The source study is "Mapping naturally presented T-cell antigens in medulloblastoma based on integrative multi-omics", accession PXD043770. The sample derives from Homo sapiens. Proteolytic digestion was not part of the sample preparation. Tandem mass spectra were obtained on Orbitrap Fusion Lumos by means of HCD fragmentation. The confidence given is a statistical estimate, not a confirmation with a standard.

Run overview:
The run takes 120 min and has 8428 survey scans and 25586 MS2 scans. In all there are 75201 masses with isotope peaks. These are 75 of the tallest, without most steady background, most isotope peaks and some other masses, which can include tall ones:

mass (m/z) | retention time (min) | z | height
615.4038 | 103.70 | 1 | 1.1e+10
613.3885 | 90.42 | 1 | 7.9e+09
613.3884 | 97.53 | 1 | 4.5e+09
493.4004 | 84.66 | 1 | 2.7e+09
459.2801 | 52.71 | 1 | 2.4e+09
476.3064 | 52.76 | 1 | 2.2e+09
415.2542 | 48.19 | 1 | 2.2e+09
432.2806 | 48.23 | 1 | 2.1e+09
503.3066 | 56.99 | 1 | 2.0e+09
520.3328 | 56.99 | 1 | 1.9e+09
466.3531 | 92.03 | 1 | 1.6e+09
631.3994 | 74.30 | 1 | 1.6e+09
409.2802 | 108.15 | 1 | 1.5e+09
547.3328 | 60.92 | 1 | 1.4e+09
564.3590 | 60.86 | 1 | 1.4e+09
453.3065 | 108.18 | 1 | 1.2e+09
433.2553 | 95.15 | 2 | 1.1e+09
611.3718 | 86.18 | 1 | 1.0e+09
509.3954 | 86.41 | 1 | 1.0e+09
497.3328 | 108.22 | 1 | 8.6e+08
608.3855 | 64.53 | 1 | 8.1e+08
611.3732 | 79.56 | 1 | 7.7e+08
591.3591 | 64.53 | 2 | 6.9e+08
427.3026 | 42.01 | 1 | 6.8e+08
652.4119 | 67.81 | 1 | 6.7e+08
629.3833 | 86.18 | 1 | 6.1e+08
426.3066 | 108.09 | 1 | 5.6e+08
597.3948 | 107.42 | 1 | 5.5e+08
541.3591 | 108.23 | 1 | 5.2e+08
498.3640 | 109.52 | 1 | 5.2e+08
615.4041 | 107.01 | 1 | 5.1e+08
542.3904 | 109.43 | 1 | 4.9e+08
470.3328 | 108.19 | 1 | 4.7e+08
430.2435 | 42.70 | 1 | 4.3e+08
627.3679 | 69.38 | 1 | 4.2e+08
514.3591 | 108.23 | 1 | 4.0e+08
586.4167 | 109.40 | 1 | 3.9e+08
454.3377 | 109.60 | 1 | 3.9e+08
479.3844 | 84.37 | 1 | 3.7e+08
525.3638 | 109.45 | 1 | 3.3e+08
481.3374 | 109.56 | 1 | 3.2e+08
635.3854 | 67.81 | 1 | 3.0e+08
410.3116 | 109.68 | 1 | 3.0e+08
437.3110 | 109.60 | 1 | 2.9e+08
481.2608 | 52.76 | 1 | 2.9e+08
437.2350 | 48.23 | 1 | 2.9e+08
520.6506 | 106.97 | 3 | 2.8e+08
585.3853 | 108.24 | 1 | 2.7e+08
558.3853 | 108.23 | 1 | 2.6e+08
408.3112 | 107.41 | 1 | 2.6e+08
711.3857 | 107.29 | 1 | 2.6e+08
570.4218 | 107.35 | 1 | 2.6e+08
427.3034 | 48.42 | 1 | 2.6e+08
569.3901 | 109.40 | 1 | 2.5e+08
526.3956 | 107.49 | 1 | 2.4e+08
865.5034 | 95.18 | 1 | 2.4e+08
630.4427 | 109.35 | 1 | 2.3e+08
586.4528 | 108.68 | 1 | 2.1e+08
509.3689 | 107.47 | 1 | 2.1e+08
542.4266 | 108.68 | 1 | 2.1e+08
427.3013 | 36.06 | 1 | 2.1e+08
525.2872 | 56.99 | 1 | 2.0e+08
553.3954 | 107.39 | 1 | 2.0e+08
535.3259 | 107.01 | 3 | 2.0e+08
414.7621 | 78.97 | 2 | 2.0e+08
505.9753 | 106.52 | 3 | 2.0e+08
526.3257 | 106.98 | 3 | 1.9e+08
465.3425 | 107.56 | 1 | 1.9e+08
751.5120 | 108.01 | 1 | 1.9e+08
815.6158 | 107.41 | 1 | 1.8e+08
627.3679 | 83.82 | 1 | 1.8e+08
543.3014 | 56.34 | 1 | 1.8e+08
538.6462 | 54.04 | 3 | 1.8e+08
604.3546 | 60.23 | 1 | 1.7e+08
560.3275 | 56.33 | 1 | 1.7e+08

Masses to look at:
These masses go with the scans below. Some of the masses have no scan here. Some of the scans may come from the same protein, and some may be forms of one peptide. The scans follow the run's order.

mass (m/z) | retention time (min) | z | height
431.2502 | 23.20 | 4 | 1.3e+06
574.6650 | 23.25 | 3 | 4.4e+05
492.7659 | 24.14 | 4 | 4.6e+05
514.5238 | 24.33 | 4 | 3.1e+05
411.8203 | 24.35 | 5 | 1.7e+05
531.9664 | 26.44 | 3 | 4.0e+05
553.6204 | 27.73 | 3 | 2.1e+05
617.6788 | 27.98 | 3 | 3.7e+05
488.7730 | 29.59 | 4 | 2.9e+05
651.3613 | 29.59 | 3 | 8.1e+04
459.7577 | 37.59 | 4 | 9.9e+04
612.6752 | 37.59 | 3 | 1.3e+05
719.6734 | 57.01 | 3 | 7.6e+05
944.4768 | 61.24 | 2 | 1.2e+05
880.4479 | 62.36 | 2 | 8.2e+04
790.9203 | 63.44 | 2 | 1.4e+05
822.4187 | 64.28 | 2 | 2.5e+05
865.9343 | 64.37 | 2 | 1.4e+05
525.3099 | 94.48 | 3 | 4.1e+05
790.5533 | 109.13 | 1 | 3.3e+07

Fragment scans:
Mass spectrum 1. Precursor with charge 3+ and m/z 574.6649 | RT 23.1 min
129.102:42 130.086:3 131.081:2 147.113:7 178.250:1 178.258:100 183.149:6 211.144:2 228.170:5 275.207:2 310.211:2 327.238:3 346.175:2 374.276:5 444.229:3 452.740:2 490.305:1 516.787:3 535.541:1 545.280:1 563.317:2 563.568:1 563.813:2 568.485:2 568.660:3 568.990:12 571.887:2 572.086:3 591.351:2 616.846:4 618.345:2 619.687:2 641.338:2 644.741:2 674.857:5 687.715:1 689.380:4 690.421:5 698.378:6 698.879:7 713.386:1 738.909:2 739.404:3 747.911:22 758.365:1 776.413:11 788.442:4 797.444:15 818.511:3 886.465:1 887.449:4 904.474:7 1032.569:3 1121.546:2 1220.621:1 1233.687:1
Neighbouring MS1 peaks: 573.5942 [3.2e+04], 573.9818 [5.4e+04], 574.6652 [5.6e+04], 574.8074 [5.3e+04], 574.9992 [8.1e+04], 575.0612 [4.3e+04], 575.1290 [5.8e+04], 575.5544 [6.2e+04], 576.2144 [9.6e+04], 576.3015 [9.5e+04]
Sequence: KVVYTVKQSAEDVKK, 0.99
Explained peaks: 129.10 -> y1-18, 747.91 -> y13^2, 797.44 -> y14^2, 568.99 -> p-17^3, 776.41 -> y7, 904.47 -> y8, 147.11 -> y1, 698.88 -> y12^2 isotope, 698.38 -> y12^2, 228.17 -> b2, 374.28 -> y3, 674.86 -> b12^2, 690.42 -> b6, 689.38 -> y6, 788.44 -> b14^2, 616.85 -> y11^2, 887.45 -> y8-17, 1032.57 -> y9, 516.79 -> y9^2, 327.24 -> b3, 818.51 -> b7, 568.66 -> p-18^3, 130.09 -> y1-17, 739.40 -> y13-17^2, 444.23 -> y8-17^2, 275.21 -> y2, 618.35 -> y5, 738.91 -> y13-18^2, 211.14 -> b2-17, 452.74 -> y8^2, 591.35 -> b5, 310.21 -> b3-17, 490.31 -> b4, 1233.69 -> b11, 886.47 -> y8-18

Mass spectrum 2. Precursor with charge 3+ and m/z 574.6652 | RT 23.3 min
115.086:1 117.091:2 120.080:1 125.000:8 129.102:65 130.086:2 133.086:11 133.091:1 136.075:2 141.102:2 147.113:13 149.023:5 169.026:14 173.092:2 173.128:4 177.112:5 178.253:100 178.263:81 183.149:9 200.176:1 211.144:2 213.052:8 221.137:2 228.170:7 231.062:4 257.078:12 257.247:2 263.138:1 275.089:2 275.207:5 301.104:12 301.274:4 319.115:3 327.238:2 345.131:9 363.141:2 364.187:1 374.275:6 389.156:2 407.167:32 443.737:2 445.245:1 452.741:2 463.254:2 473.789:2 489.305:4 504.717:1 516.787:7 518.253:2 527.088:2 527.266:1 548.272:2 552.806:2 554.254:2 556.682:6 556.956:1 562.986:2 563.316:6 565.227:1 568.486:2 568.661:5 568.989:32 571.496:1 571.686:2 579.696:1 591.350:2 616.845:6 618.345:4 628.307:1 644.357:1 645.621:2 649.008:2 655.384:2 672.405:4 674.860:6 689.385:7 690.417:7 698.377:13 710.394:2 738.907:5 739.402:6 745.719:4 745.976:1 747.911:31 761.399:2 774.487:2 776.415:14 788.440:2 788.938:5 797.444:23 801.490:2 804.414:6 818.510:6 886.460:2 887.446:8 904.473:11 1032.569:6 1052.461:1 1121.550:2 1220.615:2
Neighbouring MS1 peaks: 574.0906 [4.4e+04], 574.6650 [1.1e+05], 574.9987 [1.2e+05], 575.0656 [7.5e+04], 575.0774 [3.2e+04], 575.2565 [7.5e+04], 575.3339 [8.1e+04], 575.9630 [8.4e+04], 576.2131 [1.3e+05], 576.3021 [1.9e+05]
Same precursor as scan 1 and at about the same time. Recurring here: that scan's y8, y8^2, y9, y9^2, y11^2, y12^2, y13^2 and y14^2.
Sequence: KVVYTVKQSAEDVKK, 0.99
Explained peaks: 129.10 -> y1-18, 568.99 -> p-17^3, 747.91 -> y13^2, 797.44 -> y14^2, 776.42 -> y7, 698.38 -> y12^2, 147.11 -> y1, 904.47 -> y8, 887.45 -> y8-17, 689.39 -> y6, 228.17 -> b2, 516.79 -> y9^2, 690.42 -> b6, 374.28 -> y3, 674.86 -> b12^2, 739.40 -> y13-17^2, 1032.57 -> y9, 616.85 -> y11^2, 818.51 -> b7, 275.21 -> y2, 568.66 -> p-18^3, 738.91 -> y13-18^2, 788.94 -> y14-17^2, 618.35 -> y5, 672.41 -> b6-18, 489.31 -> y4, 327.24 -> b3, 211.14 -> b2-17, 130.09 -> y1-17, 452.74 -> y8^2, 136.08 -> imm(Y), 886.46 -> y8-18, 463.25 -> int VVYT, 788.44 -> b14^2, 443.74 -> y8-18^2, 473.79 -> b8^2, 801.49 -> b7-17, 591.35 -> b5, 364.19 -> int VYT, 200.18 -> a2

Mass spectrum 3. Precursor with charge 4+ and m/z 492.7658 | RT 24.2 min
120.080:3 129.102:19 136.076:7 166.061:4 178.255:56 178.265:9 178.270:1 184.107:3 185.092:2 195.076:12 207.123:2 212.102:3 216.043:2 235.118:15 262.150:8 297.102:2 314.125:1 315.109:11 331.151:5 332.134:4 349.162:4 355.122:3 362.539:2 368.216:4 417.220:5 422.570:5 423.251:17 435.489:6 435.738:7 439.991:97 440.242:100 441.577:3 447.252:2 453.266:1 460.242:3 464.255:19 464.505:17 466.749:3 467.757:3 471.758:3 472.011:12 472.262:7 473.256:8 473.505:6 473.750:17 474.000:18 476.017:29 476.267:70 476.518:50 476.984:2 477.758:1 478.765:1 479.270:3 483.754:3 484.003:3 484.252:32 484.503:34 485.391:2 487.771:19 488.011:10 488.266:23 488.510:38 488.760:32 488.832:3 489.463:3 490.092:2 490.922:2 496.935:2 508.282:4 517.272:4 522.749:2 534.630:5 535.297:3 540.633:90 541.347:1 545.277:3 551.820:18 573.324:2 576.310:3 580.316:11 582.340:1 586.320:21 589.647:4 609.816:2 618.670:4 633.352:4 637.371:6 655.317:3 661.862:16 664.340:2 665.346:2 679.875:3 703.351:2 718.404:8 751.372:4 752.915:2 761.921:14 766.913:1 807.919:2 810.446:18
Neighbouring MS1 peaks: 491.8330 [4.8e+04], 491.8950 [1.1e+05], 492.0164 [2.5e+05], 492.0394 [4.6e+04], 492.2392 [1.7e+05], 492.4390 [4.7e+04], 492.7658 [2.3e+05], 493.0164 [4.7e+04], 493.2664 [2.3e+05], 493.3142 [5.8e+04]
Sequence: NPHPSLGYKEIRKGESR, 0.99
Explained peaks: 440.24 -> y15^4 isotope, 439.99 -> y15^4, 540.63 -> y14^3, 488.51 -> p-17^4, 488.76 -> p-17^4 isotope, 488.27 -> p-18^4, 586.32 -> y15^3, 487.77 -> y8^2, 464.26 -> y16^4, 810.45 -> y14^2, 551.82 -> y9^2, 423.25 -> y7^2, 464.51 -> y16^4 isotope, 661.86 -> y11^2, 761.92 -> y13^2, 195.08 -> b2-17, 262.15 -> y2, 718.40 -> y12^2, 136.08 -> imm(Y), 331.15 -> b3-18, 422.57 -> y10^3, 633.35 -> y10^2, 349.16 -> b3, 508.28 -> y13^3, 368.22 -> y9^3, 332.13 -> b3-17, 618.67 -> y16^3, 441.58 -> y11^3, 212.10 -> b2, 479.27 -> y12^3, 184.11 -> a2, 576.31 -> y5, 752.92 -> y13-18^2, 703.35 -> b7, 609.82 -> b11-18^2, 478.77 -> y8-18^2

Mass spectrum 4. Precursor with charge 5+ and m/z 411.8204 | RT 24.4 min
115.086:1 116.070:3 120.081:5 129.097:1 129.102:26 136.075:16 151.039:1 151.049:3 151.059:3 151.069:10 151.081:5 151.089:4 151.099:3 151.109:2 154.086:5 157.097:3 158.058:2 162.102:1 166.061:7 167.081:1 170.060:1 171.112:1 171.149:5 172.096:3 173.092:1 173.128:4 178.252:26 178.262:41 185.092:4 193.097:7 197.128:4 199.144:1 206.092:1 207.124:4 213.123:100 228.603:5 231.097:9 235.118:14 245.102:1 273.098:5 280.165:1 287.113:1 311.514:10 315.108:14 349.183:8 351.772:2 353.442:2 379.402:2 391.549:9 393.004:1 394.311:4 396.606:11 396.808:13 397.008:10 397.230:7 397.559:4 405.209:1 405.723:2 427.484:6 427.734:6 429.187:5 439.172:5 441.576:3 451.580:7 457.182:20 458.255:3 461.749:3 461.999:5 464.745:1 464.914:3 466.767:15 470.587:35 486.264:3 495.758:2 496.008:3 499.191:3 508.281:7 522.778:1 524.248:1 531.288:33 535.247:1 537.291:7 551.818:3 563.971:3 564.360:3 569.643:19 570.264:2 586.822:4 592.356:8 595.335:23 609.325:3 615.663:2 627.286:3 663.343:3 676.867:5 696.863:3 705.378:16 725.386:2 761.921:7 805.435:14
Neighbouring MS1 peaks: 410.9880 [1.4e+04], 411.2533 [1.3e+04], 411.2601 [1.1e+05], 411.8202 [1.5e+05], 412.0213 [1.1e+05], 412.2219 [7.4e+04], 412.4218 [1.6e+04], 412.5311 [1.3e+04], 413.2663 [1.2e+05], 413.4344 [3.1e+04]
Compared with scan 3, the neutral mass is about 87.03 Da heavier. Moved by the same mass, divided by the ion's charge: that scan's y2 to 349.18 (y3 here), y5 to 663.34 (y6 here), y7^2 to 466.77 (y8^2 here), y8^2 to 531.29 (y9^2 here), y9^2 to 595.34 (y10^2 here).
Sequence: NPHPSLGYKEIRKGESRS, 0.99
Explained peaks: 470.59 -> y12^3, 531.29 -> y9^2, 595.34 -> y10^2, 136.08 -> imm(Y), 705.38 -> y12^2, 466.77 -> y8^2, 805.44 -> y14^2, 311.51 -> y8^3, 349.18 -> y3, 761.92 -> y13^2, 537.29 -> y14^3, 451.58 -> y11^3, 397.23 -> y10^3, 508.28 -> y13^3, 676.87 -> y11^2, 429.19 -> b4-17, 586.82 -> y10-17^2, 663.34 -> y6, 464.91 -> b12^3, 458.26 -> y8-17^2, 535.25 -> y5, 522.78 -> y9-17^2

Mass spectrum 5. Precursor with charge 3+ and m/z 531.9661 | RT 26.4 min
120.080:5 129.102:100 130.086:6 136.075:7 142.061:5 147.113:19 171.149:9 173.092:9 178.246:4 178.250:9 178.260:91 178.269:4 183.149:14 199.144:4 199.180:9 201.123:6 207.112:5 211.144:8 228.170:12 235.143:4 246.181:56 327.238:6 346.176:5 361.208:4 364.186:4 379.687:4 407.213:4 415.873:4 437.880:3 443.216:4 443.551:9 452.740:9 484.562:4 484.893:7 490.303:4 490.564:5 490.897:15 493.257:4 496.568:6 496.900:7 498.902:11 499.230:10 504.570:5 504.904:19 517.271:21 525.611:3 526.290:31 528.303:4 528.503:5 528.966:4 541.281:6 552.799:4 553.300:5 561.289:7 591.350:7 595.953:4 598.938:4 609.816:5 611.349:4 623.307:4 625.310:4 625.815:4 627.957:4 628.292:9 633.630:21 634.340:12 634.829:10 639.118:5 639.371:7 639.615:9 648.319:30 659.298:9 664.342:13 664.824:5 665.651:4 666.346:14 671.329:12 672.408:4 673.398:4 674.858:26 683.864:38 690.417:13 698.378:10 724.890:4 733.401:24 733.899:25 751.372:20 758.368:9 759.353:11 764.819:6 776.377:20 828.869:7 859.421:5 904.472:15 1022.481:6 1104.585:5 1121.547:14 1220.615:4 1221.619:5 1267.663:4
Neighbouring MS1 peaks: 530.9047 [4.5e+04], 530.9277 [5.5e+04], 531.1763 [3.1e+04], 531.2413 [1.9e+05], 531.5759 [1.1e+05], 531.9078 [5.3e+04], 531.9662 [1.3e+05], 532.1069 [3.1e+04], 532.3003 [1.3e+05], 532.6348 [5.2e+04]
Compared with scan 1, this peptide measures about 128.10 Da lighter. Shared peaks include scan 1's b2, b3, b4, b5, b6, b12^2 and y1. Moved by the same mass: scan 1's y3 to 246.18 (y2 here), y6 to 561.29 (y5 here), y7 to 648.32 (y6 here), y8 to 776.38 (y7 here), y9 to 904.47 (y8 here).
Sequence: KVVYTVKQSAEDVK, 0.99
Explained peaks: 129.10 -> y1-18, 246.18 -> y2, 683.86 -> y12^2, 526.29 -> p-17^3, 648.32 -> y6, 674.86 -> b12^2, 733.90 -> y13^2 isotope, 733.40 -> y13^2, 776.38 -> y7, 147.11 -> y1, 904.47 -> y8, 666.35 -> b12-17^2, 690.42 -> b6, 228.17 -> b2, 759.35 -> y7-17, 758.37 -> y7-18, 452.74 -> y8^2, 211.14 -> b2-17, 591.35 -> b5, 561.29 -> y5, 136.08 -> imm(Y), 130.09 -> y1-17, 327.24 -> b3, 1104.59 -> y10, 553.30 -> y10^2 isotope, 346.18 -> int VYT-18, 552.80 -> y10^2, 361.21 -> y3, 625.82 -> y11-17^2, 724.89 -> y13-17^2, 364.19 -> int VYT, 672.41 -> b6-18, 490.30 -> b4, 379.69 -> y7-18^2

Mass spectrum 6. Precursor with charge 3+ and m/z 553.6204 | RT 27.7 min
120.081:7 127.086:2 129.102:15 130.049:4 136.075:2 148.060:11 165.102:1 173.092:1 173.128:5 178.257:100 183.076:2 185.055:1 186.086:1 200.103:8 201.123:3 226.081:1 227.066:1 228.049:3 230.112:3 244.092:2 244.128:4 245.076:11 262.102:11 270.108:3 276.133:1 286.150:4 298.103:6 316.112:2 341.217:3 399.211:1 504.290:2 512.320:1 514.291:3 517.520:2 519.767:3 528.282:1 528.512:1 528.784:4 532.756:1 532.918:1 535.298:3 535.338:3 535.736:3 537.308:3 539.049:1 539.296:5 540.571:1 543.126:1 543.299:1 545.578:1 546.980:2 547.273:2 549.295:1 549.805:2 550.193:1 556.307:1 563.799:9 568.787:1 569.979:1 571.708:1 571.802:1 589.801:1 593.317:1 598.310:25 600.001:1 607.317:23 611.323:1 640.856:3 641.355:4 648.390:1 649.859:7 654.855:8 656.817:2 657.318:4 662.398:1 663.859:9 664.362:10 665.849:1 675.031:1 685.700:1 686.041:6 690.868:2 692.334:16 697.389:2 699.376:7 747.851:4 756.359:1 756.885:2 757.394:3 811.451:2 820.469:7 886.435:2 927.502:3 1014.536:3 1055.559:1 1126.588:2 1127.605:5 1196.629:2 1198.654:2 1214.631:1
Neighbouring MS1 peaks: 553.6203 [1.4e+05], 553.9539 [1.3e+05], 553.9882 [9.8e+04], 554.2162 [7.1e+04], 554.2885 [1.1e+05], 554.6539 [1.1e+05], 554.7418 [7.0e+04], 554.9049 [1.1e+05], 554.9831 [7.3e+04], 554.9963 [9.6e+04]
Sequence: AQKIRSGENAASLANE, 0.90
Explained peaks: 598.31 -> b12-18^2, 607.32 -> b12^2, 262.10 -> y2, 245.08 -> y2-17, 148.06 -> y1, 664.36 -> b13^2 isotope, 563.80 -> b11^2, 663.86 -> b13^2, 200.10 -> b2, 654.86 -> b13-18^2, 699.38 -> b14^2, 130.05 -> y1-18, 657.32 -> y7-18, 519.77 -> b10-17^2, 230.11 -> int AAS, 690.87 -> b14-17^2, 183.08 -> b2-17, 1126.59 -> b11, 316.11 -> y3-17, 244.09 -> y2-18, 1055.56 -> b10, 528.28 -> b10^2

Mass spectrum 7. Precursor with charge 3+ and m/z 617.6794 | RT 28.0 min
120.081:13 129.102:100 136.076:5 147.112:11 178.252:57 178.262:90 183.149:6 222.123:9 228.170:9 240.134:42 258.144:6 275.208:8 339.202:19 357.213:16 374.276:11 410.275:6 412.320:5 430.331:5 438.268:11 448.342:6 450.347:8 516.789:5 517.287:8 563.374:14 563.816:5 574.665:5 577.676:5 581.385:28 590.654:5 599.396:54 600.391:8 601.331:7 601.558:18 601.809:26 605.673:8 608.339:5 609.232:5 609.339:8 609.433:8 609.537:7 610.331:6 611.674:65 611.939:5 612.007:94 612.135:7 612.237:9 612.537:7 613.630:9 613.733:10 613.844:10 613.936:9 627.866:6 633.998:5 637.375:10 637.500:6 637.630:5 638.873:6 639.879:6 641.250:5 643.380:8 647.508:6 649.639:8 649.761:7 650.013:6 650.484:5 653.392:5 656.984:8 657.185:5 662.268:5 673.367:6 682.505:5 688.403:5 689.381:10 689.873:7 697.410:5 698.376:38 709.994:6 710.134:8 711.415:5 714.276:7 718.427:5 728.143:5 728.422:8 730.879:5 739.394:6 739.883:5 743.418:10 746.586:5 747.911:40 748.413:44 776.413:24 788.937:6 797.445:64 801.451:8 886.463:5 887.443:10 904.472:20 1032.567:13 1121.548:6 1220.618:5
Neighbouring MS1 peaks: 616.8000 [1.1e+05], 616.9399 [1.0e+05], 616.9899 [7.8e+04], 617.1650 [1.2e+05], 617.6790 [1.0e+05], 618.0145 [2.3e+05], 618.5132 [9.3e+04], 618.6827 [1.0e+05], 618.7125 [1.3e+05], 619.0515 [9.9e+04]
Compared with scan 2, this peptide measures about 129.04 Da heavier. Recurring here: scan 2's y6, y7, y8, y9, y9^2, y12^2, y13^2 and y14^2. Moved by the same mass: scan 2's b2 to 357.21 (b3 here).
Sequence: EKVVYTVKQSAEDVKK, 0.99
Explained peaks: 129.10 -> y1-18, 612.01 -> p-17^3, 611.67 -> p-18^3, 797.45 -> y14^2, 748.41 -> y13^2 isotope, 240.13 -> b2-18, 747.91 -> y13^2, 698.38 -> y12^2, 776.41 -> y7, 904.47 -> y8, 339.20 -> b3-18, 357.21 -> b3, 1032.57 -> y9, 438.27 -> b4-18, 147.11 -> y1, 374.28 -> y3, 887.44 -> y8-17, 689.38 -> y6, 801.45 -> b7-18, 275.21 -> y2, 601.33 -> b5-18, 258.14 -> b2, 788.94 -> y14-17^2, 516.79 -> y9^2, 574.67 -> y15^3, 608.34 -> b11-18^2, 136.08 -> imm(Y), 886.46 -> y8-18

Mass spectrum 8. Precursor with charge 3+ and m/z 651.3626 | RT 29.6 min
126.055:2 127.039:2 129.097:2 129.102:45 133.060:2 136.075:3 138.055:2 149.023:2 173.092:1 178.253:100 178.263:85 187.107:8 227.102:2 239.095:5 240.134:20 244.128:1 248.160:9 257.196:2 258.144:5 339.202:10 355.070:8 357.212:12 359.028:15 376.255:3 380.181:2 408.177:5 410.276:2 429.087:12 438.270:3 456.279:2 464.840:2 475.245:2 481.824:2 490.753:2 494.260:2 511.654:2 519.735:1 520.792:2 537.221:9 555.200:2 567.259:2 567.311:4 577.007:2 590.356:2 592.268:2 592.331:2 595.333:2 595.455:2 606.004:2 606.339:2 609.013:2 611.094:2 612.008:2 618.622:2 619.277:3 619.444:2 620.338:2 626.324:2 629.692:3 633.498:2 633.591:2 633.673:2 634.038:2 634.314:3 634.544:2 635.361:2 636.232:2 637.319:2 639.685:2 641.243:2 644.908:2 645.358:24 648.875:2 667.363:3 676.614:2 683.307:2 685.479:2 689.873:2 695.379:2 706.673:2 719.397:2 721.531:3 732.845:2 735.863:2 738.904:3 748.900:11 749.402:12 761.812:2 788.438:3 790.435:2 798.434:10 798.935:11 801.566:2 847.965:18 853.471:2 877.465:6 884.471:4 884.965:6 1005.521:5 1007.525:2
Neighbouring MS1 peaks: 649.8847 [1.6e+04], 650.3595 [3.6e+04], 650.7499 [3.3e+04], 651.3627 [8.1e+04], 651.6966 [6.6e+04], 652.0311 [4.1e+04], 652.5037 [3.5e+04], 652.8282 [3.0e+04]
Relative to scan 7, the neutral mass is about 101.05 Da heavier. Recurring here: that scan's b2 and b3. Shifted by that mass: that scan's y1 to 248.16 (y2 here), y2 to 376.26 (y3 here), y6 to 790.44 (y7 here), y7 to 877.47 (y8 here), y8 to 1005.52 (y9 here).
Sequence: EKVVYTVKQSAEDVKKT, 0.99
Explained peaks: 645.36 -> p-18^3, 240.13 -> b2-18, 847.97 -> y15^2, 749.40 -> y13^2 isotope, 357.21 -> b3, 798.94 -> y14^2 isotope, 748.90 -> y13^2, 798.43 -> y14^2, 339.20 -> b3-18, 248.16 -> y2, 877.47 -> y8, 1005.52 -> y9, 258.14 -> b2, 567.31 -> y10^2, 438.27 -> b4-18, 136.08 -> imm(Y), 667.36 -> y12^2, 376.26 -> y3, 790.44 -> y7, 494.26 -> y9-18^2, 590.36 -> y5, 719.40 -> y6, 456.28 -> b4

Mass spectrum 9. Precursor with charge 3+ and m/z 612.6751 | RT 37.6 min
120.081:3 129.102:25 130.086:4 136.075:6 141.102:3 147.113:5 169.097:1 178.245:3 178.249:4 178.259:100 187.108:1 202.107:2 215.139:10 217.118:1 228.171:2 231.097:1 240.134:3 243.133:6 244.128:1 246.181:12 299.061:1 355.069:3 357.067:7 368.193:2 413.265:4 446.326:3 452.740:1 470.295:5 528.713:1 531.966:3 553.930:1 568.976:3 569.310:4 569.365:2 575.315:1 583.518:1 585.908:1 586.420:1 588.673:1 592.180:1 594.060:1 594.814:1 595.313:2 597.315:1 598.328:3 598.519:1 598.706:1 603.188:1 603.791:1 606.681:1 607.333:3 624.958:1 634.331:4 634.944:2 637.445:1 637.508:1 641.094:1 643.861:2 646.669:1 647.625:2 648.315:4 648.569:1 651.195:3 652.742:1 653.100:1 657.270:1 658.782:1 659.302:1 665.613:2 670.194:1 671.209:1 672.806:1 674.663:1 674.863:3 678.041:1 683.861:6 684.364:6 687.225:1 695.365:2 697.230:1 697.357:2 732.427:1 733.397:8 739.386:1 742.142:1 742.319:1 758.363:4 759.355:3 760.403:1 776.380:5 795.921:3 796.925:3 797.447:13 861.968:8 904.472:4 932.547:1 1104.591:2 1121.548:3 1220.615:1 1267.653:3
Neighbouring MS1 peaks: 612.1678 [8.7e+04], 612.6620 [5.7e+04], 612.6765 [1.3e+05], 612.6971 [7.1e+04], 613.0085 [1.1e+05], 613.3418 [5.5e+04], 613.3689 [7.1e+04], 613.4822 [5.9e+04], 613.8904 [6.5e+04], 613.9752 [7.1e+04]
Against scan 5, the neutral mass is about 242.13 Da heavier. Shared peaks include that scan's y2, y6, y7, y8, y8^2, y10, y12^2 and y13^2. Shifted by that mass, divided by the ion's charge: scan 5's b2 to 470.30 (b4 here), b3 to 569.37 (b5 here), b4 to 732.43 (b6 here), b6 to 932.55 (b8 here), b12^2 to 795.92 (b14^2 here).
Sequence: IEKVVYTVKQSAEDVK, 0.99
Explained peaks: 129.10 -> y1-18, 797.45 -> y14^2, 246.18 -> y2, 215.14 -> a2, 861.97 -> y15^2, 733.40 -> y13^2, 136.08 -> imm(Y), 243.13 -> b2, 684.36 -> y12^2 isotope, 683.86 -> y12^2, 147.11 -> y1, 470.30 -> b4, 776.38 -> y7, 130.09 -> y1-17, 648.32 -> y6, 634.33 -> y11^2, 904.47 -> y8, 758.36 -> y7-18, 795.92 -> b14^2, 759.36 -> y7-17, 1267.65 -> y11, 531.97 -> y14^3, 674.86 -> y12-18^2, 1104.59 -> y10, 228.17 -> y2-18, 569.37 -> b5, 452.74 -> y8^2, 932.55 -> b8, 732.43 -> b6

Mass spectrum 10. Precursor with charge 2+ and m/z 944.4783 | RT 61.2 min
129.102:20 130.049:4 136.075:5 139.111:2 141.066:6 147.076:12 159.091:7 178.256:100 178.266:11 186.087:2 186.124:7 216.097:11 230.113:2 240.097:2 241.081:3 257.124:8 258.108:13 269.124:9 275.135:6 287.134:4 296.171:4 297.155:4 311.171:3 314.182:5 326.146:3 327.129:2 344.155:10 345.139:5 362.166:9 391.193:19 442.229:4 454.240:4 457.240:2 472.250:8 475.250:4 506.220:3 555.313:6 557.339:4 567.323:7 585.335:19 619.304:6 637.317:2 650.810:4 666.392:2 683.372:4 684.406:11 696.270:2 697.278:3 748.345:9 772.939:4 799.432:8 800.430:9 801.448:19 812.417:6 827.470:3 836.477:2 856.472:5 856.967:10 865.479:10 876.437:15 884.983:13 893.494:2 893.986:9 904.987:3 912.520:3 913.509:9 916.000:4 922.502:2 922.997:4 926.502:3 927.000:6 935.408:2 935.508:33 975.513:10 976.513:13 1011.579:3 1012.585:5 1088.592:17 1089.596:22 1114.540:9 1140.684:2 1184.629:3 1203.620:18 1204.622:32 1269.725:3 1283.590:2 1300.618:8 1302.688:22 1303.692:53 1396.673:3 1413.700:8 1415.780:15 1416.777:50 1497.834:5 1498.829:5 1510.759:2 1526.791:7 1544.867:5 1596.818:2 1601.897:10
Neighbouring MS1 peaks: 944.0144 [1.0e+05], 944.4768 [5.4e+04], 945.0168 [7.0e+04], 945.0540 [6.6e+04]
Sequence: SPEKLQETSNWLLSQQ, 0.90
Explained peaks: 258.11 -> y2-17, 147.08 -> y1, 344.16 -> y3-18, 362.17 -> y3, 1114.54 -> b10, 257.12 -> y2-18, 1300.62 -> b11, 1413.70 -> b12, 1526.79 -> b13, 159.09 -> imm(W), 275.14 -> y2, 812.42 -> b7, 555.31 -> b5, 345.14 -> y3-17, 683.37 -> b6, 475.25 -> y4, 650.81 -> b11^2, 130.05 -> y1-17, 442.23 -> b4, 1396.67 -> b12-17, 457.24 -> b8^2, 1283.59 -> b11-17
Probable second peptide in the scan: GTQGKIVDLVKELDRDT (2+), giving 287.13 -> b3, 391.19 -> y3, 472.25 -> b5, 506.22 -> y4, 585.34 -> b6, 619.30 -> y5, 684.41 -> b7, 748.35 -> y6, 799.43 -> b8, 876.44 -> y7, 912.52 -> b9, 975.51 -> y8, 1011.58 -> b10, 1088.59 -> y9, 1203.62 -> y10, 1302.69 -> y11, 1415.78 -> y12

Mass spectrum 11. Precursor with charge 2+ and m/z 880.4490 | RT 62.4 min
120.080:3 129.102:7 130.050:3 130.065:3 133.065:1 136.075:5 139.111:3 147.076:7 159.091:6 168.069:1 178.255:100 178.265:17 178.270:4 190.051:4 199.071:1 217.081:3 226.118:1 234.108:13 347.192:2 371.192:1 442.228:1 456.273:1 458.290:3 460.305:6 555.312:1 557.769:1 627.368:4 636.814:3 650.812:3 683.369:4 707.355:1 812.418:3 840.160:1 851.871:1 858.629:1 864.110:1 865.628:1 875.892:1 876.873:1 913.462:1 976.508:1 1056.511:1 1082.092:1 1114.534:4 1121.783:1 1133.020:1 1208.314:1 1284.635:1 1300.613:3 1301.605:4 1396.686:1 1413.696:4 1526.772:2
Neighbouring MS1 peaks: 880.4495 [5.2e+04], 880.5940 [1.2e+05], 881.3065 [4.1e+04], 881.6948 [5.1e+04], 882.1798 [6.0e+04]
Compared with scan 10, the neutral mass is about 128.06 Da lighter. Shared peaks include scan 10's b6, b7, b10, b11, b11^2, b12, b13 and y1. Moved by the same mass: scan 10's y3 to 234.11 (y2 here), y4 to 347.19 (y3 here).
Sequence: SPEKLQETSNWLLSQ, 0.99
Explained peaks: 234.11 -> y2, 147.08 -> y1, 159.09 -> imm(W), 1114.53 -> b10, 1413.70 -> b12, 683.37 -> b6, 1300.61 -> b11, 650.81 -> b11^2, 217.08 -> y2-17, 812.42 -> b7, 130.05 -> y1-17, 1526.77 -> b13, 347.19 -> y3, 707.36 -> b12^2, 371.19 -> int LQE, 442.23 -> b4, 555.31 -> b5, 913.46 -> b8, 557.77 -> b10^2

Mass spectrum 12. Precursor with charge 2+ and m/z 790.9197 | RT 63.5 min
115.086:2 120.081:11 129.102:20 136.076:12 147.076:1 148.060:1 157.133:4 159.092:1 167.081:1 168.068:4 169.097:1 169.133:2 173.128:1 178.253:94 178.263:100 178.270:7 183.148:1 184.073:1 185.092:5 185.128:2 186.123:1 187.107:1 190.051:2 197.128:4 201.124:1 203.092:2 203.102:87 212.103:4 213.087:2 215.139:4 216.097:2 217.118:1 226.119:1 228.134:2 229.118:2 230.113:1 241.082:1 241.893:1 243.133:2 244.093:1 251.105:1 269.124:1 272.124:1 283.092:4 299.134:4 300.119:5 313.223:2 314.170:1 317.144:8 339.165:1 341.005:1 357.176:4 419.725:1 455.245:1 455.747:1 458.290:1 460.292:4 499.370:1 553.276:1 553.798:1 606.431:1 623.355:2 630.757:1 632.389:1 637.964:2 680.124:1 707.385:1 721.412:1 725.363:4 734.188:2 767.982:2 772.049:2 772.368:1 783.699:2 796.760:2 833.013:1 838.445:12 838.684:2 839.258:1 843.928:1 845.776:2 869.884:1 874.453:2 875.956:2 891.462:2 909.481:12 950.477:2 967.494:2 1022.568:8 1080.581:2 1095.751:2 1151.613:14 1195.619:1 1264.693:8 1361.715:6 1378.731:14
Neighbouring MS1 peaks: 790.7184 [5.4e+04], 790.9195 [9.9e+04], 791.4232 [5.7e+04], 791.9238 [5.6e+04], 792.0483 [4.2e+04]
Sequence: AIKFYSQAIELNPS, 0.99
Explained peaks: 203.10 -> y2, 1151.61 -> b10, 1378.73 -> b12, 909.48 -> b8, 136.08 -> imm(Y), 838.45 -> b7, 120.08 -> imm(F), 1022.57 -> b9, 317.14 -> y3, 1264.69 -> b11, 1361.72 -> b12-17, 300.12 -> y3-17, 185.09 -> y2-18, 299.13 -> y3-18, 157.13 -> a2, 460.29 -> b4, 357.18 -> int ELN, 623.36 -> b5, 313.22 -> b3, 185.13 -> b2, 339.17 -> int ELN-18, 455.75 -> b8^2 isotope, 455.25 -> b8^2, 419.73 -> b7^2, 314.17 -> int AIE

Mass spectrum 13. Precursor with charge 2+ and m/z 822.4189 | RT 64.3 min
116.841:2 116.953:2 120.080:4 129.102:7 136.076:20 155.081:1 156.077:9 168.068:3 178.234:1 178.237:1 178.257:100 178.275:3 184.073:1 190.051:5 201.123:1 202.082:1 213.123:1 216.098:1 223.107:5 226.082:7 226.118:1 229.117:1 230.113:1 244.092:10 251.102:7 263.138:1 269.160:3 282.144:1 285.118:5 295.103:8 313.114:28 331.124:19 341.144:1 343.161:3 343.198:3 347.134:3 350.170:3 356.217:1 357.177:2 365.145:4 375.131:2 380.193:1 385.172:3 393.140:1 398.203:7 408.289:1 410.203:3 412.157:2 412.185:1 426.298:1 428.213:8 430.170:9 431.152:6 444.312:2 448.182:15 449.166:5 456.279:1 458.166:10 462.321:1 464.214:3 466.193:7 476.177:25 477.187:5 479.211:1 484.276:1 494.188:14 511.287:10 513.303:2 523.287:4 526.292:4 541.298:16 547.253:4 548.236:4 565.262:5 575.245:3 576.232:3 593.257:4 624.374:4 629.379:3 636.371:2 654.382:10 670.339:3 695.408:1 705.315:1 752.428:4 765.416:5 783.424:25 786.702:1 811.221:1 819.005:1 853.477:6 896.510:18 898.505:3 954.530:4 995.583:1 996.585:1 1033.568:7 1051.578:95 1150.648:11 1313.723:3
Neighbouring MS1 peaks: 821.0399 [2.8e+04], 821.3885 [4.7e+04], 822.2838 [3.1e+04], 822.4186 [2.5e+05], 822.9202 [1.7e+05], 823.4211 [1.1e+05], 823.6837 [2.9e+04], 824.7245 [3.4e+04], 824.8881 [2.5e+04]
Sequence: ENSYVPTTGAIIEIH, 0.99
Explained peaks: 1051.58 -> y10, 313.11 -> b3-18, 476.18 -> b4-18, 136.08 -> imm(Y), 331.12 -> b3, 541.30 -> int PTTGAI, 494.19 -> b4, 1150.65 -> y11, 511.29 -> y4, 244.09 -> b2, 156.08 -> y1, 428.21 -> int PTTGA, 466.19 -> a4, 1033.57 -> y10-18, 226.08 -> b2-18, 398.20 -> y3, 251.10 -> int SY, 853.48 -> y8, 565.26 -> a5, 223.11 -> int SY-28, 752.43 -> y7, 624.37 -> y5, 954.53 -> y9, 593.26 -> b5, 365.15 -> int NSY, 526.29 -> y10^2, 575.25 -> b5-18, 576.23 -> b5-17, 350.17 -> int SYV, 269.16 -> y2, 347.13 -> int NSY-18, 343.20 -> int TGAI, 464.21 -> int NSYV, 357.18 -> int PTTG, 230.11 -> int TGA, 380.19 -> y3-18, 263.14 -> int YV, 202.08 -> int NS, 356.22 -> int IIE, 216.10 -> a2, 184.07 -> int NS-18, 695.41 -> y6

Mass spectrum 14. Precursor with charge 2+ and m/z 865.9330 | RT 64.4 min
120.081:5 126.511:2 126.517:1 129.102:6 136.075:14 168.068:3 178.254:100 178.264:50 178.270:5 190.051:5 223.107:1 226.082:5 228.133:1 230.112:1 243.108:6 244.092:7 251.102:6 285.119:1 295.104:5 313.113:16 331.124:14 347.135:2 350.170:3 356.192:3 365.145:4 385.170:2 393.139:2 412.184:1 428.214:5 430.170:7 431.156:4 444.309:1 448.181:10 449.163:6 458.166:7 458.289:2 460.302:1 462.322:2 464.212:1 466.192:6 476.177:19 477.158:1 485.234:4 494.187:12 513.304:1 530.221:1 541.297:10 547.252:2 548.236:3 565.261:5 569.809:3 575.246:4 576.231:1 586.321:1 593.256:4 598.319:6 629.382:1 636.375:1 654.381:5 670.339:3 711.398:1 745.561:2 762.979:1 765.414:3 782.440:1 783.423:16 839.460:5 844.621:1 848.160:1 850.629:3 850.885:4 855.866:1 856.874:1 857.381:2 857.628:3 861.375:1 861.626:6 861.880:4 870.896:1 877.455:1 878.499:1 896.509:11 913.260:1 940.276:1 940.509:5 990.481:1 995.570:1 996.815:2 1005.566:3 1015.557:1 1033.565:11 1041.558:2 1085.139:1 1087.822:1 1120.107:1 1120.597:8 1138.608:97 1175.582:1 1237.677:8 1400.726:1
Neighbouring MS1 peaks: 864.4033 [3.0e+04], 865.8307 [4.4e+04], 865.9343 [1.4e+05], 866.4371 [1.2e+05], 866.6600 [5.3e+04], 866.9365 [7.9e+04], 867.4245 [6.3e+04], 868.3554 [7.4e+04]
Against scan 13, the neutral mass is about 87.03 Da heavier. The peaks in common include that scan's b2, b3, b4 and b5. Moved by the same mass: that scan's y1 to 243.11 (y2 here), y2 to 356.19 (y3 here), y3 to 485.23 (y4 here), y4 to 598.32 (y5 here), y5 to 711.40 (y6 here).
Sequence: ENSYVPTTGAIIEIHS, 0.99
Explained peaks: 1138.61 -> y11, 476.18 -> b4-18, 313.11 -> b3-18, 331.12 -> b3, 136.08 -> imm(Y), 494.19 -> b4, 541.30 -> int PTTGAI, 1237.68 -> y12, 1120.60 -> y11-18, 244.09 -> b2, 598.32 -> y5, 466.19 -> a4, 243.11 -> y2, 428.21 -> int PTTGA, 565.26 -> a5, 940.51 -> y9, 839.46 -> y8, 226.08 -> b2-18, 365.15 -> int NSY, 485.23 -> y4, 593.26 -> b5, 575.25 -> b5-18, 356.19 -> y3, 569.81 -> y11^2, 350.17 -> int SYV, 1041.56 -> y10, 347.14 -> int NSY-18, 576.23 -> b5-17, 230.11 -> int TGA, 711.40 -> y6, 464.21 -> int NSYV, 1400.73 -> y13, 477.16 -> b4-17, 782.44 -> y7

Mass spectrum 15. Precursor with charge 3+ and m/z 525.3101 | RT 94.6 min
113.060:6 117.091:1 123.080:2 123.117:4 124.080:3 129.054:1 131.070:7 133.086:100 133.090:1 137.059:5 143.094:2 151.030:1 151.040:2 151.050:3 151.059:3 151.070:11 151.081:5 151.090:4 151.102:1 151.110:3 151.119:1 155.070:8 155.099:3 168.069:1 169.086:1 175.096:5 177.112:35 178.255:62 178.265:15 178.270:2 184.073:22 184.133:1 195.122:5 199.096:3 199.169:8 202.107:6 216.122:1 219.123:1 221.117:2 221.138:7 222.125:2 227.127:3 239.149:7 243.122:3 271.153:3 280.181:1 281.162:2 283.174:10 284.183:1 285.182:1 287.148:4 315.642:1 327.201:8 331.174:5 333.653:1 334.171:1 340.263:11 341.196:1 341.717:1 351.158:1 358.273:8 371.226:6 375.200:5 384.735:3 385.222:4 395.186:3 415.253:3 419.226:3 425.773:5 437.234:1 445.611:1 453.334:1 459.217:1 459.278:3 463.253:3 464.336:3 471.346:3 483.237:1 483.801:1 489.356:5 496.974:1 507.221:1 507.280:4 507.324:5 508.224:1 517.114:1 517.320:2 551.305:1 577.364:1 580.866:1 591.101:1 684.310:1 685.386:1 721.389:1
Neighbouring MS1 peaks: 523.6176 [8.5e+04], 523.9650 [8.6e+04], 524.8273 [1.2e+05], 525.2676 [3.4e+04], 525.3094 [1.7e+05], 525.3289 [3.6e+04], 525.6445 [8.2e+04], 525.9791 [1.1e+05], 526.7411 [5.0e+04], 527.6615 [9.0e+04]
Sequence: unknown

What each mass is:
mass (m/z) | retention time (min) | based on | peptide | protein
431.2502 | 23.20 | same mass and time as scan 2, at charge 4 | KVVYTVKQSAEDVKK | LAMB1
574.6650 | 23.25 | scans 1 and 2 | KVVYTVKQSAEDVKK | LAMB1
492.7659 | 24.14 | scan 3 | NPHPSLGYKEIRKGESR | CHGA
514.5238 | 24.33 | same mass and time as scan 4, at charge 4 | NPHPSLGYKEIRKGESRS | CHGA
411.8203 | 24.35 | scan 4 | NPHPSLGYKEIRKGESRS | CHGA
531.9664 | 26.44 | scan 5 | KVVYTVKQSAEDVK | LAMB1
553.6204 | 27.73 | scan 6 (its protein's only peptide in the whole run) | AQKIRSGENAASLANE | ADGRL2 (rests on one peptide)
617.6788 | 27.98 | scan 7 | EKVVYTVKQSAEDVKK | LAMB1
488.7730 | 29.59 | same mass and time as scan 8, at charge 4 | EKVVYTVKQSAEDVKKT | LAMB1
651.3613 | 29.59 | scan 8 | EKVVYTVKQSAEDVKKT | LAMB1
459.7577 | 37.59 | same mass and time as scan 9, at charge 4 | IEKVVYTVKQSAEDVK | LAMB1
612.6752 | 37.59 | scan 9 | IEKVVYTVKQSAEDVK | LAMB1
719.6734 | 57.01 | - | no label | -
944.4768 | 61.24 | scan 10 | SPEKLQETSNWLLSQQ | C4A (or a close relative)
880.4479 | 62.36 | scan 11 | SPEKLQETSNWLLSQ | C4A (or a close relative)
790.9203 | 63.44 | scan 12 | AIKFYSQAIELNPS | PPP5C
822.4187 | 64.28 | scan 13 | ENSYVPTTGAIIEIH | BSCL2
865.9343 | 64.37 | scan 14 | ENSYVPTTGAIIEIHS | BSCL2
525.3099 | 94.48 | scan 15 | no label | -
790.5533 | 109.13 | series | probably a PEG-type polymer or detergent, one of a series 44.026 Da apart in neutral mass | -

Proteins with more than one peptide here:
- Scans 1, 2, 5, 7, 8 and 9: 5 peptides of Laminin subunit beta-1 (LAMB1, P07942). These scans cover residues 1672-1689 of its 1786 residues.
- Scans 3 and 4: 2 peptides of Chromogranin-A (CHGA, P10645). These scans cover residues 255-272 of its 457 residues.
- Scans 10 and 11: 2 peptides of Complement C4-A (C4A, P0C0L4). These scans cover residues 1096-1111 of its 1744 residues. Each could also come from a close relative.
- Scans 13 and 14: 2 peptides of Seipin (BSCL2, Q96G97). These scans cover residues 189-204 of its 398 residues.